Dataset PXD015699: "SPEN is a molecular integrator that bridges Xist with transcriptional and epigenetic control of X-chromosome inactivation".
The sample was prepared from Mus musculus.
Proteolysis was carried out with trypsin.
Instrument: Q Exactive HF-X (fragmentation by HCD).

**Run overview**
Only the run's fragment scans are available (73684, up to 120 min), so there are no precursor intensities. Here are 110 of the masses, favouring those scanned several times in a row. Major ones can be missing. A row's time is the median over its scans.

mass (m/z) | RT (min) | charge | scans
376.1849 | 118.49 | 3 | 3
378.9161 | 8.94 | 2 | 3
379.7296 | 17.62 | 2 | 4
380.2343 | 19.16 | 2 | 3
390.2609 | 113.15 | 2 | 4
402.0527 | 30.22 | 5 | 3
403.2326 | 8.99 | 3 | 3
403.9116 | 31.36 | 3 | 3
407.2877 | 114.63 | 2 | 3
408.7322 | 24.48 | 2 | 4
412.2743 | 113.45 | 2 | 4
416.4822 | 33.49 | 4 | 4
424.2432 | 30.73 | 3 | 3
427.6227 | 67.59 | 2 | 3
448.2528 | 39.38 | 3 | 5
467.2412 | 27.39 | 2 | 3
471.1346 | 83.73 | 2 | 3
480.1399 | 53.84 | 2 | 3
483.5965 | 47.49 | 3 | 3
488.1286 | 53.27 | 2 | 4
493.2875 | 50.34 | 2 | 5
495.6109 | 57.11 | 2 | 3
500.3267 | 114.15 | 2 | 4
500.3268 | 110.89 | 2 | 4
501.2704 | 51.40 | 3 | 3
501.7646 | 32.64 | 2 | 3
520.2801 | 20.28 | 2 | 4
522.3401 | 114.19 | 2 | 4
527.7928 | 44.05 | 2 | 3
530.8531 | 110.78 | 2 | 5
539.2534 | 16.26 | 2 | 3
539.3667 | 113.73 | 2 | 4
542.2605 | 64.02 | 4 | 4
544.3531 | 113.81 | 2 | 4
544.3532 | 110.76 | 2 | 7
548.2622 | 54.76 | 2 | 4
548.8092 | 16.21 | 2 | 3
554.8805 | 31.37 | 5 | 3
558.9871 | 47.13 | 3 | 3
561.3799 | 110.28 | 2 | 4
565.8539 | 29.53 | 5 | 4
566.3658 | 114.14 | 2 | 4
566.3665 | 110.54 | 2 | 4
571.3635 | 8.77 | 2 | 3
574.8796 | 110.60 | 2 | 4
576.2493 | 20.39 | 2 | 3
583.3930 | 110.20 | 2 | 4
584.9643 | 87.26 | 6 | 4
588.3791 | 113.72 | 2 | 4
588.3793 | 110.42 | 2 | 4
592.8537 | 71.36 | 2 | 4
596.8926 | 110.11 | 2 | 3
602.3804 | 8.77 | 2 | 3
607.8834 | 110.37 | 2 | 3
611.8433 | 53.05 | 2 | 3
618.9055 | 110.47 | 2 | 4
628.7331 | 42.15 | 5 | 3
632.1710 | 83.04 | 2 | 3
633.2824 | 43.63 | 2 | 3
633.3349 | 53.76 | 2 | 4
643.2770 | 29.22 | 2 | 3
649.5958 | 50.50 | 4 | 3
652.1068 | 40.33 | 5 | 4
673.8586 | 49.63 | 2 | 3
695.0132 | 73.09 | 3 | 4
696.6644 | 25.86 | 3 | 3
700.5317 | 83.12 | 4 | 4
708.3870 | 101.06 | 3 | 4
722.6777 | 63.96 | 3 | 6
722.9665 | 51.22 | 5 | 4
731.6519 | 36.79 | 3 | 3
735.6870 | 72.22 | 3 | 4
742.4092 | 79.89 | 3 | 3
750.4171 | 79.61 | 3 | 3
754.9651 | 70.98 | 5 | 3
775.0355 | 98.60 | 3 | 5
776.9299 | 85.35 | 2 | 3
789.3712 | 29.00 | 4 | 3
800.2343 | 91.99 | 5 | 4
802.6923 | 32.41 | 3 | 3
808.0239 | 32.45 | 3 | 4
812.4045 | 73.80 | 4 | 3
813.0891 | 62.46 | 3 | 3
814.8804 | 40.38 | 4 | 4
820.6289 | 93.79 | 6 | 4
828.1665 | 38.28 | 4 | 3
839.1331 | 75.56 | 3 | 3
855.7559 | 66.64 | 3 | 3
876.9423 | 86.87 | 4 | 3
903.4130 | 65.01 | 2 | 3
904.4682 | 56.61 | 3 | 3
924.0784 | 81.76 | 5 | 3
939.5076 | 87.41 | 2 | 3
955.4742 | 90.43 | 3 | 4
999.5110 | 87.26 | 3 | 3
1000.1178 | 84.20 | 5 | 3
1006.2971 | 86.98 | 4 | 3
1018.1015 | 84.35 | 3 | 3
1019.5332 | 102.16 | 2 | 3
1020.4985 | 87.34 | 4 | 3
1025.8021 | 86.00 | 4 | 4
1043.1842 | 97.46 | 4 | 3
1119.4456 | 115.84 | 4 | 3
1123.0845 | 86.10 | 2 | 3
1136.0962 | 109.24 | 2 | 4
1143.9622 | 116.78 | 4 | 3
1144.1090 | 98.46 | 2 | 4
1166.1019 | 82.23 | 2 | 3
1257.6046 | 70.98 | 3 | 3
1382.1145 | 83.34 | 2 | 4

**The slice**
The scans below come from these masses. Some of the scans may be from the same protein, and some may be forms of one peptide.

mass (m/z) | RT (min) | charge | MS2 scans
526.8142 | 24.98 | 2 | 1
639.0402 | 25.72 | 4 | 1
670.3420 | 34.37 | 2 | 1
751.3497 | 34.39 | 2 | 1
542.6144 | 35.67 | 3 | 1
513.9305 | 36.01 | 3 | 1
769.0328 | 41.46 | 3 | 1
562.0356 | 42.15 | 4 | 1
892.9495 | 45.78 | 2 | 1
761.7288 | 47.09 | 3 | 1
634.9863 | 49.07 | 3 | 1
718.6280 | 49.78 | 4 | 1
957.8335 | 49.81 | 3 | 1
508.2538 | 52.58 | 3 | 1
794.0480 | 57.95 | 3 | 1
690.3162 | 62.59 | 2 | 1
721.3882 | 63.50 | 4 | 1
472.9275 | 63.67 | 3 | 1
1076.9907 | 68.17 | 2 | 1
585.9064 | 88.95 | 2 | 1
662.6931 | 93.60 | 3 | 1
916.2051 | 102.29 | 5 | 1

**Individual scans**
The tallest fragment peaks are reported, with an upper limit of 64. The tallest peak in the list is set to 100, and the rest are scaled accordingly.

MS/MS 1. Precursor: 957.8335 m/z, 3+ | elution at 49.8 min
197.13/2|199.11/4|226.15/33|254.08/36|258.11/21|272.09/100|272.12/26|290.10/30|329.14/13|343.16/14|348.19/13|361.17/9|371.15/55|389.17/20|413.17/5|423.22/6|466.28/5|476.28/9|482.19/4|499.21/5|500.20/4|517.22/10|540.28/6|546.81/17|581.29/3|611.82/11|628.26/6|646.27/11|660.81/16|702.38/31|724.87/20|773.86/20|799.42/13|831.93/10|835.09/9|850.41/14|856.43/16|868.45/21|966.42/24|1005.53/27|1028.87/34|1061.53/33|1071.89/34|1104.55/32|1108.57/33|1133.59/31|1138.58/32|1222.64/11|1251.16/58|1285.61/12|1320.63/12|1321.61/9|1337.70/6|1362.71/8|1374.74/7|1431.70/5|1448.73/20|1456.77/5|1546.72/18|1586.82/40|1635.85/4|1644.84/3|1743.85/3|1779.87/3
Peaks accounted for: 1251.16 is y24 2+, 1138.58 is y22 2+, 702.38 is y6, 272.12 is b3, 546.81 is y10 2+, 799.42 is y7, 831.93 is y16-H2O 2+, 1362.71 is y27-H2O 2+, 1337.70 is y13, 1779.87 is b18
Matches:
* EAAVPKPSAPSRVEDSGTPPVPTPSEIR [strong]
Source protein: a variant or close relative of 28S rRNA (cytosine-C(5))-methyltransferase (Nop2, Q922K7)

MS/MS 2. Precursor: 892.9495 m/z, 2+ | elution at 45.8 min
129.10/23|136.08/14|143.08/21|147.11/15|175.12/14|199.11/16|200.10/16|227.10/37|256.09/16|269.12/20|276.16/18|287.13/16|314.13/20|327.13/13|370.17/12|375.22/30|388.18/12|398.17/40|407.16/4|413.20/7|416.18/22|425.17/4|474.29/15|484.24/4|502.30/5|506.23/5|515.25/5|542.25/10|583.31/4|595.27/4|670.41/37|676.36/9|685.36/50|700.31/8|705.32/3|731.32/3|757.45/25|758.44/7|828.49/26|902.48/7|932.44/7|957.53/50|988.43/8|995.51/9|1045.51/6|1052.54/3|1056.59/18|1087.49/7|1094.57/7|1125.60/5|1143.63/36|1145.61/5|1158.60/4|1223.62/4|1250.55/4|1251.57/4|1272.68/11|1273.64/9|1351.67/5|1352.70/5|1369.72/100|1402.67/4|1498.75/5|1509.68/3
Peaks accounted for: 1369.72 is y13, 685.36 is y13 2+, 957.53 is y9, 398.17 is b5-H2O, 670.41 is y6, 227.10 is EP internal, 1143.63 is y11, 375.22 is y3, 828.49 is y8, 129.10 is y1-H2O, 416.18 is b5, 143.08 is b2, 269.12 is b4-H2O, 314.13 is SEP internal, 276.16 is y2, 1056.59 is y10, 199.11 is EP-CO internal, 200.10 is b3, 287.13 is b4, 474.29 is y4, 147.11 is y1, 388.18 is a5, 1272.68 is y12, 676.36 is y13-H2O 2+, 413.20 is PESV internal, 1498.75 is y14, 1352.70 is y13-NH3
Matches:
* AAGSEPESVEASPVVVEK [very strong]
Source protein: Inactive histone-lysine N-methyltransferase 2E (Kmt2e, Q3UG20)

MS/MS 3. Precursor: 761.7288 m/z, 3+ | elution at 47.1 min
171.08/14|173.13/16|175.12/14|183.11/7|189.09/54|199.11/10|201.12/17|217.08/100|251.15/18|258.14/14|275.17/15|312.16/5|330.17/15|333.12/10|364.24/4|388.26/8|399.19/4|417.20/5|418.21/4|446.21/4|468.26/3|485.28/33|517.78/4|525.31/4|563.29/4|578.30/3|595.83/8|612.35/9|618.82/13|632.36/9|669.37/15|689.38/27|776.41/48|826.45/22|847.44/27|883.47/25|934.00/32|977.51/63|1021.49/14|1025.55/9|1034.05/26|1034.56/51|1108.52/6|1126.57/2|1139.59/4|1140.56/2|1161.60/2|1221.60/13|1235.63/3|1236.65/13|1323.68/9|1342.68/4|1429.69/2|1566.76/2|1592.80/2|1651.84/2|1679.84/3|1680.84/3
Peaks accounted for: 217.08 is b2, 977.51 is y17 2+, 189.09 is a2, 1034.56 is y9, 934.00 is y16 2+, 1034.05 is y18 2+, 883.47 is y15 2+, 826.45 is y14 2+, 251.15 is HI internal, 201.12 is LS internal, 173.13 is LS-CO internal, 330.17 is b3, 669.37 is y11 2+, 275.17 is y2, 258.14 is y2-NH3, 1025.55 is y18-NH3 2+, 612.35 is y5, 388.26 is y3, 595.83 is y10 2+, 183.11 is LS-H2O internal, 417.20 is b4, 312.16 is b3-H2O, 399.19 is b4-H2O, 525.31 is y4, 517.78 is y9 2+
Matches:
* SELSTNNSLFRPPVESHIQK [very strong]
Source protein: Inactive histone-lysine N-methyltransferase 2E (Kmt2e, Q3UG20)

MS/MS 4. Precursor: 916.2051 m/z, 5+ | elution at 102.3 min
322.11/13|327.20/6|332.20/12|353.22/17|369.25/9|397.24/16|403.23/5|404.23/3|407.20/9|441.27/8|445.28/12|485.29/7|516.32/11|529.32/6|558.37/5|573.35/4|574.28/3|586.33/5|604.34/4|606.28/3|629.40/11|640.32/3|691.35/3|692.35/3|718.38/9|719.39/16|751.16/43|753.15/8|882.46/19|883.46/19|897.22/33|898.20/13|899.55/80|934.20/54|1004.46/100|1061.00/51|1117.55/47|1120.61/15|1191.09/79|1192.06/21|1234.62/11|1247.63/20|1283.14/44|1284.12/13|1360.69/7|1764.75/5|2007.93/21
Peaks accounted for: -
Matches: none found

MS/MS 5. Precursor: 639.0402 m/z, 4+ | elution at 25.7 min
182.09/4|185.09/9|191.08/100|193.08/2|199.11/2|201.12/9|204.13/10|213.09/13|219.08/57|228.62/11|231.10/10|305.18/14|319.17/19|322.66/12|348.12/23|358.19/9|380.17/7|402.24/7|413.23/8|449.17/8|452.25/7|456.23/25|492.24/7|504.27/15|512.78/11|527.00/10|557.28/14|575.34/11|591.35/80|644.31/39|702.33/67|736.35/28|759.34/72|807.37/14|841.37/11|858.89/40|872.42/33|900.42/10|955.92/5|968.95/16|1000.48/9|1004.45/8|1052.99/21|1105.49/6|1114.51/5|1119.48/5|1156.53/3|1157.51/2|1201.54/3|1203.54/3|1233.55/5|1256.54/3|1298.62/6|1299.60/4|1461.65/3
Peaks accounted for: 191.08 is a2, 759.34 is y7, 702.33 is y19 3+, 219.08 is b2, 644.31 is y6, 872.42 is y8, 456.23 is y4, 348.12 is b3, 1052.99 is y19 2+, 319.17 is y3, 968.95 is y17 2+, 557.28 is y5, 213.09 is ET-H2O internal, 322.66 is y6 2+, 841.37 is b15 2+, 228.62 is y4 2+, 900.42 is y16 2+, 231.10 is ET internal, 1000.48 is y9, 185.09 is PS internal, 1004.45 is y18 2+, 449.17 is b4, 380.17 is y7 2+, 492.24 is y9-NH3 2+, 1298.62 is y12, 1114.51 is y10, 1233.55 is y22 2+, 199.11 is TP internal
Matches:
* SMETPAHDRTEPSNQLDSTHSGR [very strong]
Source protein: Inactive histone-lysine N-methyltransferase 2E (Kmt2e, Q3UG20)

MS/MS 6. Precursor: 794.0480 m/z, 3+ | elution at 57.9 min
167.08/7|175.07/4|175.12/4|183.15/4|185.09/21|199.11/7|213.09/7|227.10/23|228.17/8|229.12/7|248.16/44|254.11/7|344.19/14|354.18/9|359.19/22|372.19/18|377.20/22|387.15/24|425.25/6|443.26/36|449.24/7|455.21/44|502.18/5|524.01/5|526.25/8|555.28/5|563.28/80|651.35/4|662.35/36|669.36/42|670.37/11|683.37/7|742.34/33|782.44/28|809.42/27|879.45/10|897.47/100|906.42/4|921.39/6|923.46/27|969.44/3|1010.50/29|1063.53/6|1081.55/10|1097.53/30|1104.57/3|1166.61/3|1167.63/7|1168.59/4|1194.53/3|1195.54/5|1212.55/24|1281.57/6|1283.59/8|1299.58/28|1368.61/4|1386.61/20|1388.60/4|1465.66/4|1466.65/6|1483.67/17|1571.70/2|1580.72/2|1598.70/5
Peaks accounted for: 897.47 is b9, 563.28 is y4, 248.16 is y2, 455.21 is PEID internal, 669.36 is b7, 443.26 is b5, 662.35 is y5, 742.34 is y13 2+, 1097.53 is y9, 1010.50 is y8, 782.44 is b8, 1299.58 is y11, 923.46 is y7, 809.42 is y6, 387.15 is DPSS internal, 1212.55 is y10, 227.10 is PE internal, 359.19 is y3-H2O, 377.20 is y3, 185.09 is PS internal, 1386.61 is y12, 1483.67 is y13, 344.19 is KGSA internal, 879.45 is b9-H2O, 1081.55 is b11, 228.17 is b2, 229.12 is ID internal, 213.09 is DP internal, 199.11 is PE-CO internal, 167.08 is PS-H2O internal, 449.24 is b9 2+, 1281.57 is y11-H2O, 1063.53 is b11-H2O, 1466.65 is y13-NH3, 425.25 is b5-H2O, 1598.70 is y14, 651.35 is b7-H2O, 1168.59 is b12, 1368.61 is y12-H2O, 1465.66 is y13-H2O, 175.07 is SS internal, 1194.53 is y10-H2O, 969.44 is y17 2+, 1571.70 is b16
Matches:
* VKGSAPEIDPSSDSSNFVWETK [very strong]
Source protein: Inactive histone-lysine N-methyltransferase 2E (Kmt2e, Q3UG20)

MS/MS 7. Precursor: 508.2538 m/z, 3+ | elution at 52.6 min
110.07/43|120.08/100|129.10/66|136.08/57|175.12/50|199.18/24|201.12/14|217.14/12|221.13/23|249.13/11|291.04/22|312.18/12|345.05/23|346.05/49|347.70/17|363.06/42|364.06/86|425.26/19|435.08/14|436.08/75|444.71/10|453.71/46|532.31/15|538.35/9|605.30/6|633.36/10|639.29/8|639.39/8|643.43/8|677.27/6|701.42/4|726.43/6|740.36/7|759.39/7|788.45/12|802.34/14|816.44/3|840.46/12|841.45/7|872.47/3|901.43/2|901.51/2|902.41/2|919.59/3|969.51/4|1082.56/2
Peaks accounted for: 175.12 is y1, 110.07 is imm. H, 425.26 is y3, 312.18 is y2, 840.46 is y7, 538.35 is y4, 639.39 is y5, 605.30 is y10-H2O 2+, 726.43 is y6, 969.51 is y8
Matches:
* (-17.03)-QALEEENSTILHR [very strong]
Source protein: Inactive histone-lysine N-methyltransferase 2E (Kmt2e, Q3UG20)

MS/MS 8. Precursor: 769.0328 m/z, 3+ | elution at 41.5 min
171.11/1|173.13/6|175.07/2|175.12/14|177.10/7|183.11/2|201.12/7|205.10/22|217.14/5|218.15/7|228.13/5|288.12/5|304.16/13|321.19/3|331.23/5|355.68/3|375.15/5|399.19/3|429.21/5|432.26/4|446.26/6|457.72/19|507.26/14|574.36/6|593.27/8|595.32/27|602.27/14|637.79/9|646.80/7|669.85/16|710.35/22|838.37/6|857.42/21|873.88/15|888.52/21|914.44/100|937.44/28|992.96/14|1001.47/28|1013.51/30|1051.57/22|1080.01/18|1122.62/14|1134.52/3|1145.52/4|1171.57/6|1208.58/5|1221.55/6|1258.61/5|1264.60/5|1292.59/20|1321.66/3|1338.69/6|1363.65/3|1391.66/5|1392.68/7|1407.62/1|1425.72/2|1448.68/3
Peaks accounted for: 914.44 is y7, 1013.51 is y8, 1001.47 is b18 2+, 595.32 is y4, 710.35 is y5, 205.10 is b2, 857.42 is y6, 1292.59 is b12, 457.72 is y7 2+, 992.96 is b18-NH3 2+, 602.27 is b11-H2O 2+, 175.12 is y1, 507.26 is y8 2+, 304.16 is b3, 637.79 is b12-H2O 2+, 177.10 is a2, 646.80 is b12 2+, 1171.57 is y10, 1221.55 is b11, 429.21 is y6 2+, 1391.66 is b13, 1258.61 is y11, 228.13 is VQ internal, 1264.60 is a12, 432.26 is y3, 1448.68 is b14, 1134.52 is b10, 355.68 is y5 2+, 1363.65 is a13, 175.07 is SS internal, 171.11 is AV internal
Matches:
* FGVQSERQDSSAVGFDYKER [very strong]
Source protein: Src substrate cortactin (Cttn, Q60598)
Another precursor seems to contribute: LSSEAYSQVKDLAK (2+), giving 201.12 is b2, 218.15 is y2, 331.23 is y3, 446.26 is y4, 574.36 is y5, 888.52 is y8, 1122.62 is y10, 1208.58 is b11, 1321.66 is b12, 1338.69 is y12, 1425.72 is y13

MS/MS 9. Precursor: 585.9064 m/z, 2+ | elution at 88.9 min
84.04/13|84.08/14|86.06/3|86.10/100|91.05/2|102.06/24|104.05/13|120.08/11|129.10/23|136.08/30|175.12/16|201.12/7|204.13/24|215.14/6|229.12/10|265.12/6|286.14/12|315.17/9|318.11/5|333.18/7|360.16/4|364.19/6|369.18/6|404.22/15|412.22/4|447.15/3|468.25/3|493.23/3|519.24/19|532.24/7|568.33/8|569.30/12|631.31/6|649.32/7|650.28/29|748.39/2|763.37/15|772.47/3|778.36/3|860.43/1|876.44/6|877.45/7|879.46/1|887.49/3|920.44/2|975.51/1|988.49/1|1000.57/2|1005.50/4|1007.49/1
Peaks accounted for: -
Matches: no peptide assigned
Several fragments fit a peptide of similar m/z: VGEVTYVELLMDAEGK (3+), giving 204.13 is y2, 286.14 is b3, 333.18 is y3, 404.22 is y4, 519.24 is y5, 649.32 is b6, 650.28 is y6, 748.39 is b7, 763.37 is y7, 876.44 is y8, 1005.50 is y9

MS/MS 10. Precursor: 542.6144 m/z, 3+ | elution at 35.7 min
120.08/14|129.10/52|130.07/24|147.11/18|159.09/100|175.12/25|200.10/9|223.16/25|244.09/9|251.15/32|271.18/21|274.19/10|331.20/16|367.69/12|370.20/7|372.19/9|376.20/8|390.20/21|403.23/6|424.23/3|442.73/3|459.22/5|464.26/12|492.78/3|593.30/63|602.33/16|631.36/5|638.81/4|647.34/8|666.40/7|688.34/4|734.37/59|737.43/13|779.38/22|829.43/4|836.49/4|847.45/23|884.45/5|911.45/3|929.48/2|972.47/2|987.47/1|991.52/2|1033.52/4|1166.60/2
Peaks accounted for: 159.09 is imm. W, 593.30 is b5, 734.37 is y6, 129.10 is y1-H2O, 251.15 is b2, 223.16 is a2, 847.45 is y7, 779.38 is b6, 390.20 is y3, 147.11 is y1, 464.26 is b4, 367.69 is y6 2+, 372.19 is y3-H2O, 244.09 is NE internal, 647.34 is y5, 459.22 is SEKN internal, 1033.52 is y8, 638.81 is y10 2+, 688.34 is y11 2+, 424.23 is y7 2+
Matches:
* HLVNEWLSEKNEK [very strong]
Source protein: Inactive histone-lysine N-methyltransferase 2E (Kmt2e, Q3UG20)

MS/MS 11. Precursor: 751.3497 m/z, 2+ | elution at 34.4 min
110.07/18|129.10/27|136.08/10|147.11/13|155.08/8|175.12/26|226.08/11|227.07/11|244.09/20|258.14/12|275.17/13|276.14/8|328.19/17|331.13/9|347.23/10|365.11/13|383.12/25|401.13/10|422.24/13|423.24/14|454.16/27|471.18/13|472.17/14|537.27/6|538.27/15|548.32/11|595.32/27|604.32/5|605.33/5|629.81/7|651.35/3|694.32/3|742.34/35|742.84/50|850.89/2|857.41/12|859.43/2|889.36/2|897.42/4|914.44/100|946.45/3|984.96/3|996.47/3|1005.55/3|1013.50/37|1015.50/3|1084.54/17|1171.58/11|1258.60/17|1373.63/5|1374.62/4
Against scan 8, the neutral mass is about 803.39 Da lighter. Shared peaks include scan 8's y1, y4, y6, y7, y8, y10 and y11. Moved by the same mass: that scan's b10 to 331.13 (b3 here).
Peaks accounted for: 914.44 is y7, 742.84 is precursor-NH3 2+, 1013.50 is y8, 742.34 is precursor-H2O 2+, 595.32 is y4, 175.12 is y1, 244.09 is b2, 1258.60 is y11, 1084.54 is y9, 472.17 is b5-NH3, 471.18 is b5-H2O, 857.41 is y6, 227.07 is b2-NH3, 1171.58 is y10, 226.08 is b2-H2O, 401.13 is b4-NH3, 136.08 is imm. Y, 331.13 is b3, 629.81 is y11 2+, 1373.63 is y12, 897.42 is y7-NH3, 996.47 is y8-NH3, 889.36 is b9-H2O
Matches:
* QDSSAVGFDYKER [very strong]
Source protein: Src substrate cortactin (Cttn, Q60598)

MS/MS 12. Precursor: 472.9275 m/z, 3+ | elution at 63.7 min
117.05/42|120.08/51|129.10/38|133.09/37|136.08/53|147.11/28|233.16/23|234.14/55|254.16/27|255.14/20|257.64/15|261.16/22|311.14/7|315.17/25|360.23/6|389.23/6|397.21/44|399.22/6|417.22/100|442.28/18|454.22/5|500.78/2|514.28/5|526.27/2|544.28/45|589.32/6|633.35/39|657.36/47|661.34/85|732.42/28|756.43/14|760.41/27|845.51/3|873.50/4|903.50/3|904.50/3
Peaks accounted for: 417.22 is b3, 661.34 is b5, 234.14 is y2, 136.08 is imm. Y, 120.08 is imm. F, 657.36 is y5, 544.28 is y4, 397.21 is y3, 633.35 is a5, 129.10 is y1-H2O, 147.11 is y1, 732.42 is a6, 254.16 is b2, 760.41 is b6, 233.16 is LF-CO internal, 261.16 is LF internal, 257.64 is b4 2+, 756.43 is y6, 311.14 is FY internal, 360.23 is FVL internal, 389.23 is a3, 399.22 is b3-H2O, 514.28 is b4, 873.50 is b7, 845.51 is a7, 904.50 is y7 13C, 903.50 is y7, 526.27 is y4-H2O, 500.78 is y8 2+
Matches:
* RPYPFVLFYSK [very strong]
Source protein: Inactive histone-lysine N-methyltransferase 2E (Kmt2e, Q3UG20)

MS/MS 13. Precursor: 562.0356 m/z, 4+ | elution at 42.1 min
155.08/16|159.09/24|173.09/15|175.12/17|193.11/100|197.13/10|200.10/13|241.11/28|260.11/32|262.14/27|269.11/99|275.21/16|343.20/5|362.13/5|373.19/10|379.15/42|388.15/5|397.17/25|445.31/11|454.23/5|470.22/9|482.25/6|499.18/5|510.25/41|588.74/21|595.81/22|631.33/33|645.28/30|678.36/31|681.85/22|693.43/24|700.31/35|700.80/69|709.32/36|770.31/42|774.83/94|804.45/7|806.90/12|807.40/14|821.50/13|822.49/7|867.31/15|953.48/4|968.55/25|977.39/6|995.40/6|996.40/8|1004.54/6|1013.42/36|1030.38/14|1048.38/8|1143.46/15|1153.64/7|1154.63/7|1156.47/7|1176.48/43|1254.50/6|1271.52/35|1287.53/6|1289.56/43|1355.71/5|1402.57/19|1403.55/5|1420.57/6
Peaks accounted for: 631.33 is y11 2+, 159.09 is imm. W, 681.85 is y12 2+, 595.81 is y10 2+, 175.12 is y1, 470.22 is b4
Matches:
* KDPEVQWTASTSVEQVRER [strong]
Source protein: Inactive histone-lysine N-methyltransferase 2E (Kmt2e, Q3UG20)

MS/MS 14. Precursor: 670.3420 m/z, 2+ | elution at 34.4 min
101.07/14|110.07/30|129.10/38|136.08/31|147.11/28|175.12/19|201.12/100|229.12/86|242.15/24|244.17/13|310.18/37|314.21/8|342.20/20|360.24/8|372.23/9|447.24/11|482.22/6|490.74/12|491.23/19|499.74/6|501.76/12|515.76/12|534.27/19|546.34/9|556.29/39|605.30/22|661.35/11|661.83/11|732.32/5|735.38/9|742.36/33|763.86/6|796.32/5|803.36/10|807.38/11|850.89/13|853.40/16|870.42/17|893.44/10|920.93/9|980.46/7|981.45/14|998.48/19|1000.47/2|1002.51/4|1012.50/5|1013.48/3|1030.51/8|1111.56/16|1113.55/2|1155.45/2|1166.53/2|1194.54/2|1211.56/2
Peaks accounted for: 201.12 is a2, 229.12 is b2, 556.29 is y9 2+, 129.10 is y1-H2O, 110.07 is imm. H, 147.11 is y1, 242.15 is LQ internal, 342.20 is b3, 998.48 is y8, 491.23 is y8-NH3 2+, 870.42 is y7, 853.40 is y7-NH3, 1111.56 is y9, 981.45 is y8-NH3, 101.07 is imm. Q, 490.74 is y8-H2O 2+, 447.24 is y3, 661.83 is precursor-NH3 2+, 893.44 is b8, 314.21 is a3, 980.46 is y8-H2O, 499.74 is y8 2+
Matches:
* DLLQHTANWNK [very strong]
Source protein: PRAME like 37 (Pramel50, Q6P8K3)

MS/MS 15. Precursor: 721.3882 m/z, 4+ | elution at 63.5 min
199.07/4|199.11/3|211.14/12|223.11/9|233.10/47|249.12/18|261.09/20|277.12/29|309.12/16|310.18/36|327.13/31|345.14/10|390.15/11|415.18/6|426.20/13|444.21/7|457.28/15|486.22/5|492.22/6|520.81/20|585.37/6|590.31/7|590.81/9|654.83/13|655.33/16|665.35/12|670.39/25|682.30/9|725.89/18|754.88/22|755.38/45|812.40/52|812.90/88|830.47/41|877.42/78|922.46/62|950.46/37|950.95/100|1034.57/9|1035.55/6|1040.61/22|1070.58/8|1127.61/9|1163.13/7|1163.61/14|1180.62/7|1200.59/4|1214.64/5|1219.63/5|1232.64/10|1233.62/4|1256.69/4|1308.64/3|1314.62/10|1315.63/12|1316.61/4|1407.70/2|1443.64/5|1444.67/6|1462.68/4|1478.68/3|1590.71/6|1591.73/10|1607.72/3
Peaks accounted for: 327.13 is b3-H2O, 457.28 is y5, 426.20 is b4-H2O, 345.14 is b3, 1127.61 is y21 2+, 1034.57 is y19 2+, 1163.13 is y22 2+, 444.21 is b4, 585.37 is y6, 199.07 is b2-H2O
Matches:
* ESQVIADAEVVQEQVKEETAIKPAAAK via the M+1 peak [strong]
Source protein: Inactive histone-lysine N-methyltransferase 2E (Kmt2e, Q3UG20)

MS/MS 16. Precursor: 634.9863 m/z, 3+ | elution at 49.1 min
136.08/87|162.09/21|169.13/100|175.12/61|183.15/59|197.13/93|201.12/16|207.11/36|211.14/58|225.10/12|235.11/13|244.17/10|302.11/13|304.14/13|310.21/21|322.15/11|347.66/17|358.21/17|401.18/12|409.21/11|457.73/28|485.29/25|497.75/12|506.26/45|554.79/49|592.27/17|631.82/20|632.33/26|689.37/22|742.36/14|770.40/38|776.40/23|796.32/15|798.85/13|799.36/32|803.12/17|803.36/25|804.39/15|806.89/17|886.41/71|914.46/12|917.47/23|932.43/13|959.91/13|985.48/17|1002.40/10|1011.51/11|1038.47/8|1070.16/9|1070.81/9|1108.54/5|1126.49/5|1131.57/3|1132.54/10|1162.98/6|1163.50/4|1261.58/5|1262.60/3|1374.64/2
Peaks accounted for: -
Matches: not identified

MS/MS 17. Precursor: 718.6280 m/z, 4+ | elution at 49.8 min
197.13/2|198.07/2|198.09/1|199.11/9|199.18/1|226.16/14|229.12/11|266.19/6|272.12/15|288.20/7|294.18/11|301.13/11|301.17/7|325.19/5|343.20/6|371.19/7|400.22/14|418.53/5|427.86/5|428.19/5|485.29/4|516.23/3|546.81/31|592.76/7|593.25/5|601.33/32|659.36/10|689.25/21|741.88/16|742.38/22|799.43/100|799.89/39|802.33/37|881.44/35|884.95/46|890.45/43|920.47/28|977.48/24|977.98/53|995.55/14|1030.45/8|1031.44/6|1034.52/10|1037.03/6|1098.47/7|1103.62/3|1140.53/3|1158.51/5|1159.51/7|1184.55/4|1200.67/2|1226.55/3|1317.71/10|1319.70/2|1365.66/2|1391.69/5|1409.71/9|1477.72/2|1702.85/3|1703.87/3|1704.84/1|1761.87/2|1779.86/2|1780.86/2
Same neutral mass as scan 1, at another charge and at about the same time. Shared peaks include scan 1's b3, y7 and y10 2+.
Peaks accounted for: 799.43 is y7, 890.45 is b18 2+, 881.44 is b18-H2O 2+, 601.33 is y5, 546.81 is y10 2+, 272.12 is b3, 995.55 is y9, 400.22 is y7 2+, 294.18 is PPV internal, 288.20 is y2, 371.19 is b4, 301.17 is y5 2+, 1037.03 is b21 2+, 343.20 is a4, 1319.70 is y13-H2O, 1761.87 is b18-H2O
Matches:
* EAAVPKPSAPSRVEDSGTPPVPTPSEIR [strong]
Source protein: a variant or close relative of 28S rRNA (cytosine-C(5))-methyltransferase (Nop2, Q922K7)
Another precursor seems to contribute: YHSADDILDAGLDQQQRPQYIHER (4+), giving 301.13 is b2, 689.25 is b6, 802.33 is b7, 1030.45 is b9, 1158.51 is b11

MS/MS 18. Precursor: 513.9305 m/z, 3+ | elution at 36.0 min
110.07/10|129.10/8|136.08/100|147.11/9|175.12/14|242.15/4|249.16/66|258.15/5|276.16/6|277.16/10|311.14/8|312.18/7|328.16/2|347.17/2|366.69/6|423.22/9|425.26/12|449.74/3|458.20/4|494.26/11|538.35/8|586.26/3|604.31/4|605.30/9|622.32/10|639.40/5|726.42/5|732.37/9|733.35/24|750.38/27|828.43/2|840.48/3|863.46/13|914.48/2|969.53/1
Compared with scan 7, the neutral mass is about 17.03 Da heavier. Shared peaks include that scan's y1, y2, y3, y4, y5, y6, y7 and y8.
Peaks accounted for: 175.12 is y1, 425.26 is y3, 110.07 is imm. H, 605.30 is y10-H2O 2+, 538.35 is y4, 312.18 is y2, 639.40 is y5, 726.42 is y6, 840.48 is y7, 969.53 is y8
Matches:
* QALEEENSTILHR [very strong]
Source protein: Inactive histone-lysine N-methyltransferase 2E (Kmt2e, Q3UG20)
Another precursor seems to contribute: YLQQAFEK (2+), giving 147.11 is y1, 276.16 is y2, 277.16 is b2, 423.22 is y3, 494.26 is y4, 604.31 is b5, 622.32 is y5, 750.38 is y6, 863.46 is y7

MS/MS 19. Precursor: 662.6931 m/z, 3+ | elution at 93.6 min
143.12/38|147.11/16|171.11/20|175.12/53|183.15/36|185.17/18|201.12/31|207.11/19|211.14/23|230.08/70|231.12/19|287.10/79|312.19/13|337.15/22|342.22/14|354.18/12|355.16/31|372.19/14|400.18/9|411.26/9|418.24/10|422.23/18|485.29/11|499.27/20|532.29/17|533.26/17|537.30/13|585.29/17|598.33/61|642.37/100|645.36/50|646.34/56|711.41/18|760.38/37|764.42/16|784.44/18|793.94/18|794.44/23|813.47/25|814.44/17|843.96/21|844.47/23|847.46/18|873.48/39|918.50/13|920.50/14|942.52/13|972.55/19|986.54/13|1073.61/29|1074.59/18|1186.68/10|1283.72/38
Peaks accounted for: 642.37 is y11 2+, 287.10 is b3, 230.08 is b2, 873.48 is y7, 1283.72 is y11, 760.38 is y6, 1073.61 is y9, 794.44 is y14 2+ 13C, 972.55 is y8, 793.94 is y14 2+, 711.41 is y13-H2O 2+, 532.29 is y4, 147.11 is y1, 372.19 is y6-NH3 2+, 312.19 is PLT internal, 537.30 is y9 2+, 418.24 is y3, 1186.68 is y10, 411.26 is VPLT internal, 400.18 is b4
Matches:
* DNGIFGVPLTVLLDNDRK [very strong]
Source protein: Rho GTPase-activating protein 28 (Arhgap28, Q8BN58)

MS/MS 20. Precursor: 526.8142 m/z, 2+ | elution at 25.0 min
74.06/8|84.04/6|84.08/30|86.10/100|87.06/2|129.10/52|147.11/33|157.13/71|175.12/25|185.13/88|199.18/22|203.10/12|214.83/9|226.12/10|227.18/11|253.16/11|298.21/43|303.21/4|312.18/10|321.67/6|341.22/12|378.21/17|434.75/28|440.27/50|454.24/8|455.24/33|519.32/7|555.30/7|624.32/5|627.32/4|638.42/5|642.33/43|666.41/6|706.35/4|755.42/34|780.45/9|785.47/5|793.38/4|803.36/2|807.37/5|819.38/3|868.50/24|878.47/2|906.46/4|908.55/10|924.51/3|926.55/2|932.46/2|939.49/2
Peaks accounted for: 86.10 is imm. L/I, 185.13 is b2, 157.13 is a2, 129.10 is y1-H2O, 440.27 is y3, 298.21 is b3, 642.33 is y5, 755.42 is y6, 147.11 is y1, 84.08 is imm. K-NH3, 434.75 is y7 2+, 868.50 is y7, 199.18 is LL-CO internal, 378.21 is y6 2+, 227.18 is LL internal, 555.30 is y4, 321.67 is y5 2+, 624.32 is y5-H2O, 303.21 is y2
Matches:
* ALLLSDHRK [very strong]
Source protein: Inactive histone-lysine N-methyltransferase 2E (Kmt2e, Q3UG20)

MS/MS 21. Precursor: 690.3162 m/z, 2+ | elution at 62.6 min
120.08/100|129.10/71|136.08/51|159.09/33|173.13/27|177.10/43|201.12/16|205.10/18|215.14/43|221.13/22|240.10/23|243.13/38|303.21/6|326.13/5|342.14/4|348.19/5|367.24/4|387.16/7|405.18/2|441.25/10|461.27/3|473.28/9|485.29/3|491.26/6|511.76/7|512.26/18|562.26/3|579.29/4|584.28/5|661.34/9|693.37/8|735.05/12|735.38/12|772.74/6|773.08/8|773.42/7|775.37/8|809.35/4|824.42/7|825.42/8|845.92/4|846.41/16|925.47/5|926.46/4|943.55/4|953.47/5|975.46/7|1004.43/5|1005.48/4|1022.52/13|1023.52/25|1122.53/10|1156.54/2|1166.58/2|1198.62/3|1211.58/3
Peaks accounted for: 120.08 is imm. F, 129.10 is y1-H2O, 136.08 is imm. Y, 240.10 is b2-H2O, 846.41 is y7, 441.25 is y3, 1122.53 is y9, 661.34 is y5, 775.37 is y6, 975.46 is y8, 387.16 is b3-H2O, 405.18 is b3
Matches:
* EQFEANGYFFK [very strong]
Source protein: Inactive histone-lysine N-methyltransferase 2E (Kmt2e, Q3UG20)

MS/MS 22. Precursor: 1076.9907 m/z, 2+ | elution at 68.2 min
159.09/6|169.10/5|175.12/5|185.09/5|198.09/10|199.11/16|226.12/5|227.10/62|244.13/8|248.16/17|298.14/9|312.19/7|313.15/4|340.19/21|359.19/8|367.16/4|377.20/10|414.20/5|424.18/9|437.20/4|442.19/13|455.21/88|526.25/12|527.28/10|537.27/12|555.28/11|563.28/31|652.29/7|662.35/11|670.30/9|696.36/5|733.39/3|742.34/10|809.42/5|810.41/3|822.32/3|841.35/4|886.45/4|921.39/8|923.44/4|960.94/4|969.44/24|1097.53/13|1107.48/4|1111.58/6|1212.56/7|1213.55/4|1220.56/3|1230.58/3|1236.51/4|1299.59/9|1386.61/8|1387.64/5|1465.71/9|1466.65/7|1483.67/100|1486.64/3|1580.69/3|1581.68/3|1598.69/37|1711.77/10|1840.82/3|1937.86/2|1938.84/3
Compared with scan 6, the neutral mass is about 227.16 Da lighter. The peaks in common include scan 6's y9, y10, y11, y12, y13, y13 2+, y14 and y17 2+. Moved by the same mass: scan 6's b7 to 442.19 (b5 here), b8 to 555.28 (b6 here), b9 to 670.30 (b7 here).
Peaks accounted for: 1483.67 is y13, 455.21 is PEID internal, 227.10 is PE internal, 1598.69 is y14, 563.28 is y4, 969.44 is y17 2+, 340.19 is PEI internal, 248.16 is y2, 199.11 is PE-CO internal, 442.19 is b5, 1097.53 is y9, 537.27 is b6-H2O, 555.28 is b6, 662.35 is y5, 742.34 is y13 2+, 527.28 is a6, 1711.77 is y15, 198.09 is b3-H2O, 377.20 is y3, 424.18 is b5-H2O, 670.30 is b7, 1299.59 is y11, 298.14 is APE internal, 359.19 is y3-H2O, 1386.61 is y12, 1466.65 is y13-NH3, 652.29 is b7-H2O, 1212.56 is y10, 159.09 is imm. W, 809.42 is y6, 185.09 is PS internal, 169.10 is AP internal, 414.20 is a5, 313.15 is b4, 960.94 is y17-NH3 2+, 1581.68 is y14-NH3, 1580.69 is y14-H2O, 1840.82 is y16, 1937.86 is y17
Matches:
* GSAPEIDPSSDSSNFVWETK [very strong]
Source protein: Inactive histone-lysine N-methyltransferase 2E (Kmt2e, Q3UG20)

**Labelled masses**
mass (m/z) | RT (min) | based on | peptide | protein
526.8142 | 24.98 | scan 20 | ALLLSDHRK | Kmt2e
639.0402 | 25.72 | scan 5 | SMETPAHDRTEPSNQLDSTHSGR | Kmt2e
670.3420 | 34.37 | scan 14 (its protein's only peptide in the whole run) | DLLQHTANWNK | Pramel50 (rests on one peptide)
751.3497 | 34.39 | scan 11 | QDSSAVGFDYKER | Cttn
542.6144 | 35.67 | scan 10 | HLVNEWLSEKNEK | Kmt2e
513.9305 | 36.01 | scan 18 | QALEEENSTILHR | Kmt2e
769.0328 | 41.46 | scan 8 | FGVQSERQDSSAVGFDYKER | Cttn
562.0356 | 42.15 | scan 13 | KDPEVQWTASTSVEQVRER | Kmt2e
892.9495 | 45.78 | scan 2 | AAGSEPESVEASPVVVEK | Kmt2e
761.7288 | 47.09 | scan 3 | SELSTNNSLFRPPVESHIQK | Kmt2e
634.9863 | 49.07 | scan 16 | unassigned | -
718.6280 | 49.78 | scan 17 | EAAVPKPSAPSRVEDSGTPPVPTPSEIR | a variant or close relative of Nop2
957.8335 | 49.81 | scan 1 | EAAVPKPSAPSRVEDSGTPPVPTPSEIR | a variant or close relative of Nop2
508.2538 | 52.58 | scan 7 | (-17.03)-QALEEENSTILHR | Kmt2e
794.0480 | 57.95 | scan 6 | VKGSAPEIDPSSDSSNFVWETK | Kmt2e
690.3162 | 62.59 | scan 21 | EQFEANGYFFK | Kmt2e
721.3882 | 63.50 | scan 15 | ESQVIADAEVVQEQVKEETAIKPAAAK via the M+1 peak | Kmt2e
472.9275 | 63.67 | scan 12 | RPYPFVLFYSK | Kmt2e
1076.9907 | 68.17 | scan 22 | GSAPEIDPSSDSSNFVWETK | Kmt2e
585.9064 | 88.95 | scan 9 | unassigned | -
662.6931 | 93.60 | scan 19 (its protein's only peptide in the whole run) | DNGIFGVPLTVLLDNDRK | Arhgap28 (rests on one peptide)
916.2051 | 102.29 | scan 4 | unassigned | -

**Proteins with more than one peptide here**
- Scans 2, 3, 5, 6, 7, 10, 12, 13, 15, 18, 20, 21 and 22: 12 peptides of Inactive histone-lysine N-methyltransferase 2E (Kmt2e, Q3UG20). These scans cover residues 20-37, 255-276, 319-338, 366-387, 618-644, 733-745, 822-834, 1038-1060, 1255-1273 and 1278-1286 of its 1868 residues.
- Scans 8 and 11: 2 peptides of Src substrate cortactin (Cttn, Q60598). These scans cover residues 273-292 of its 546 residues.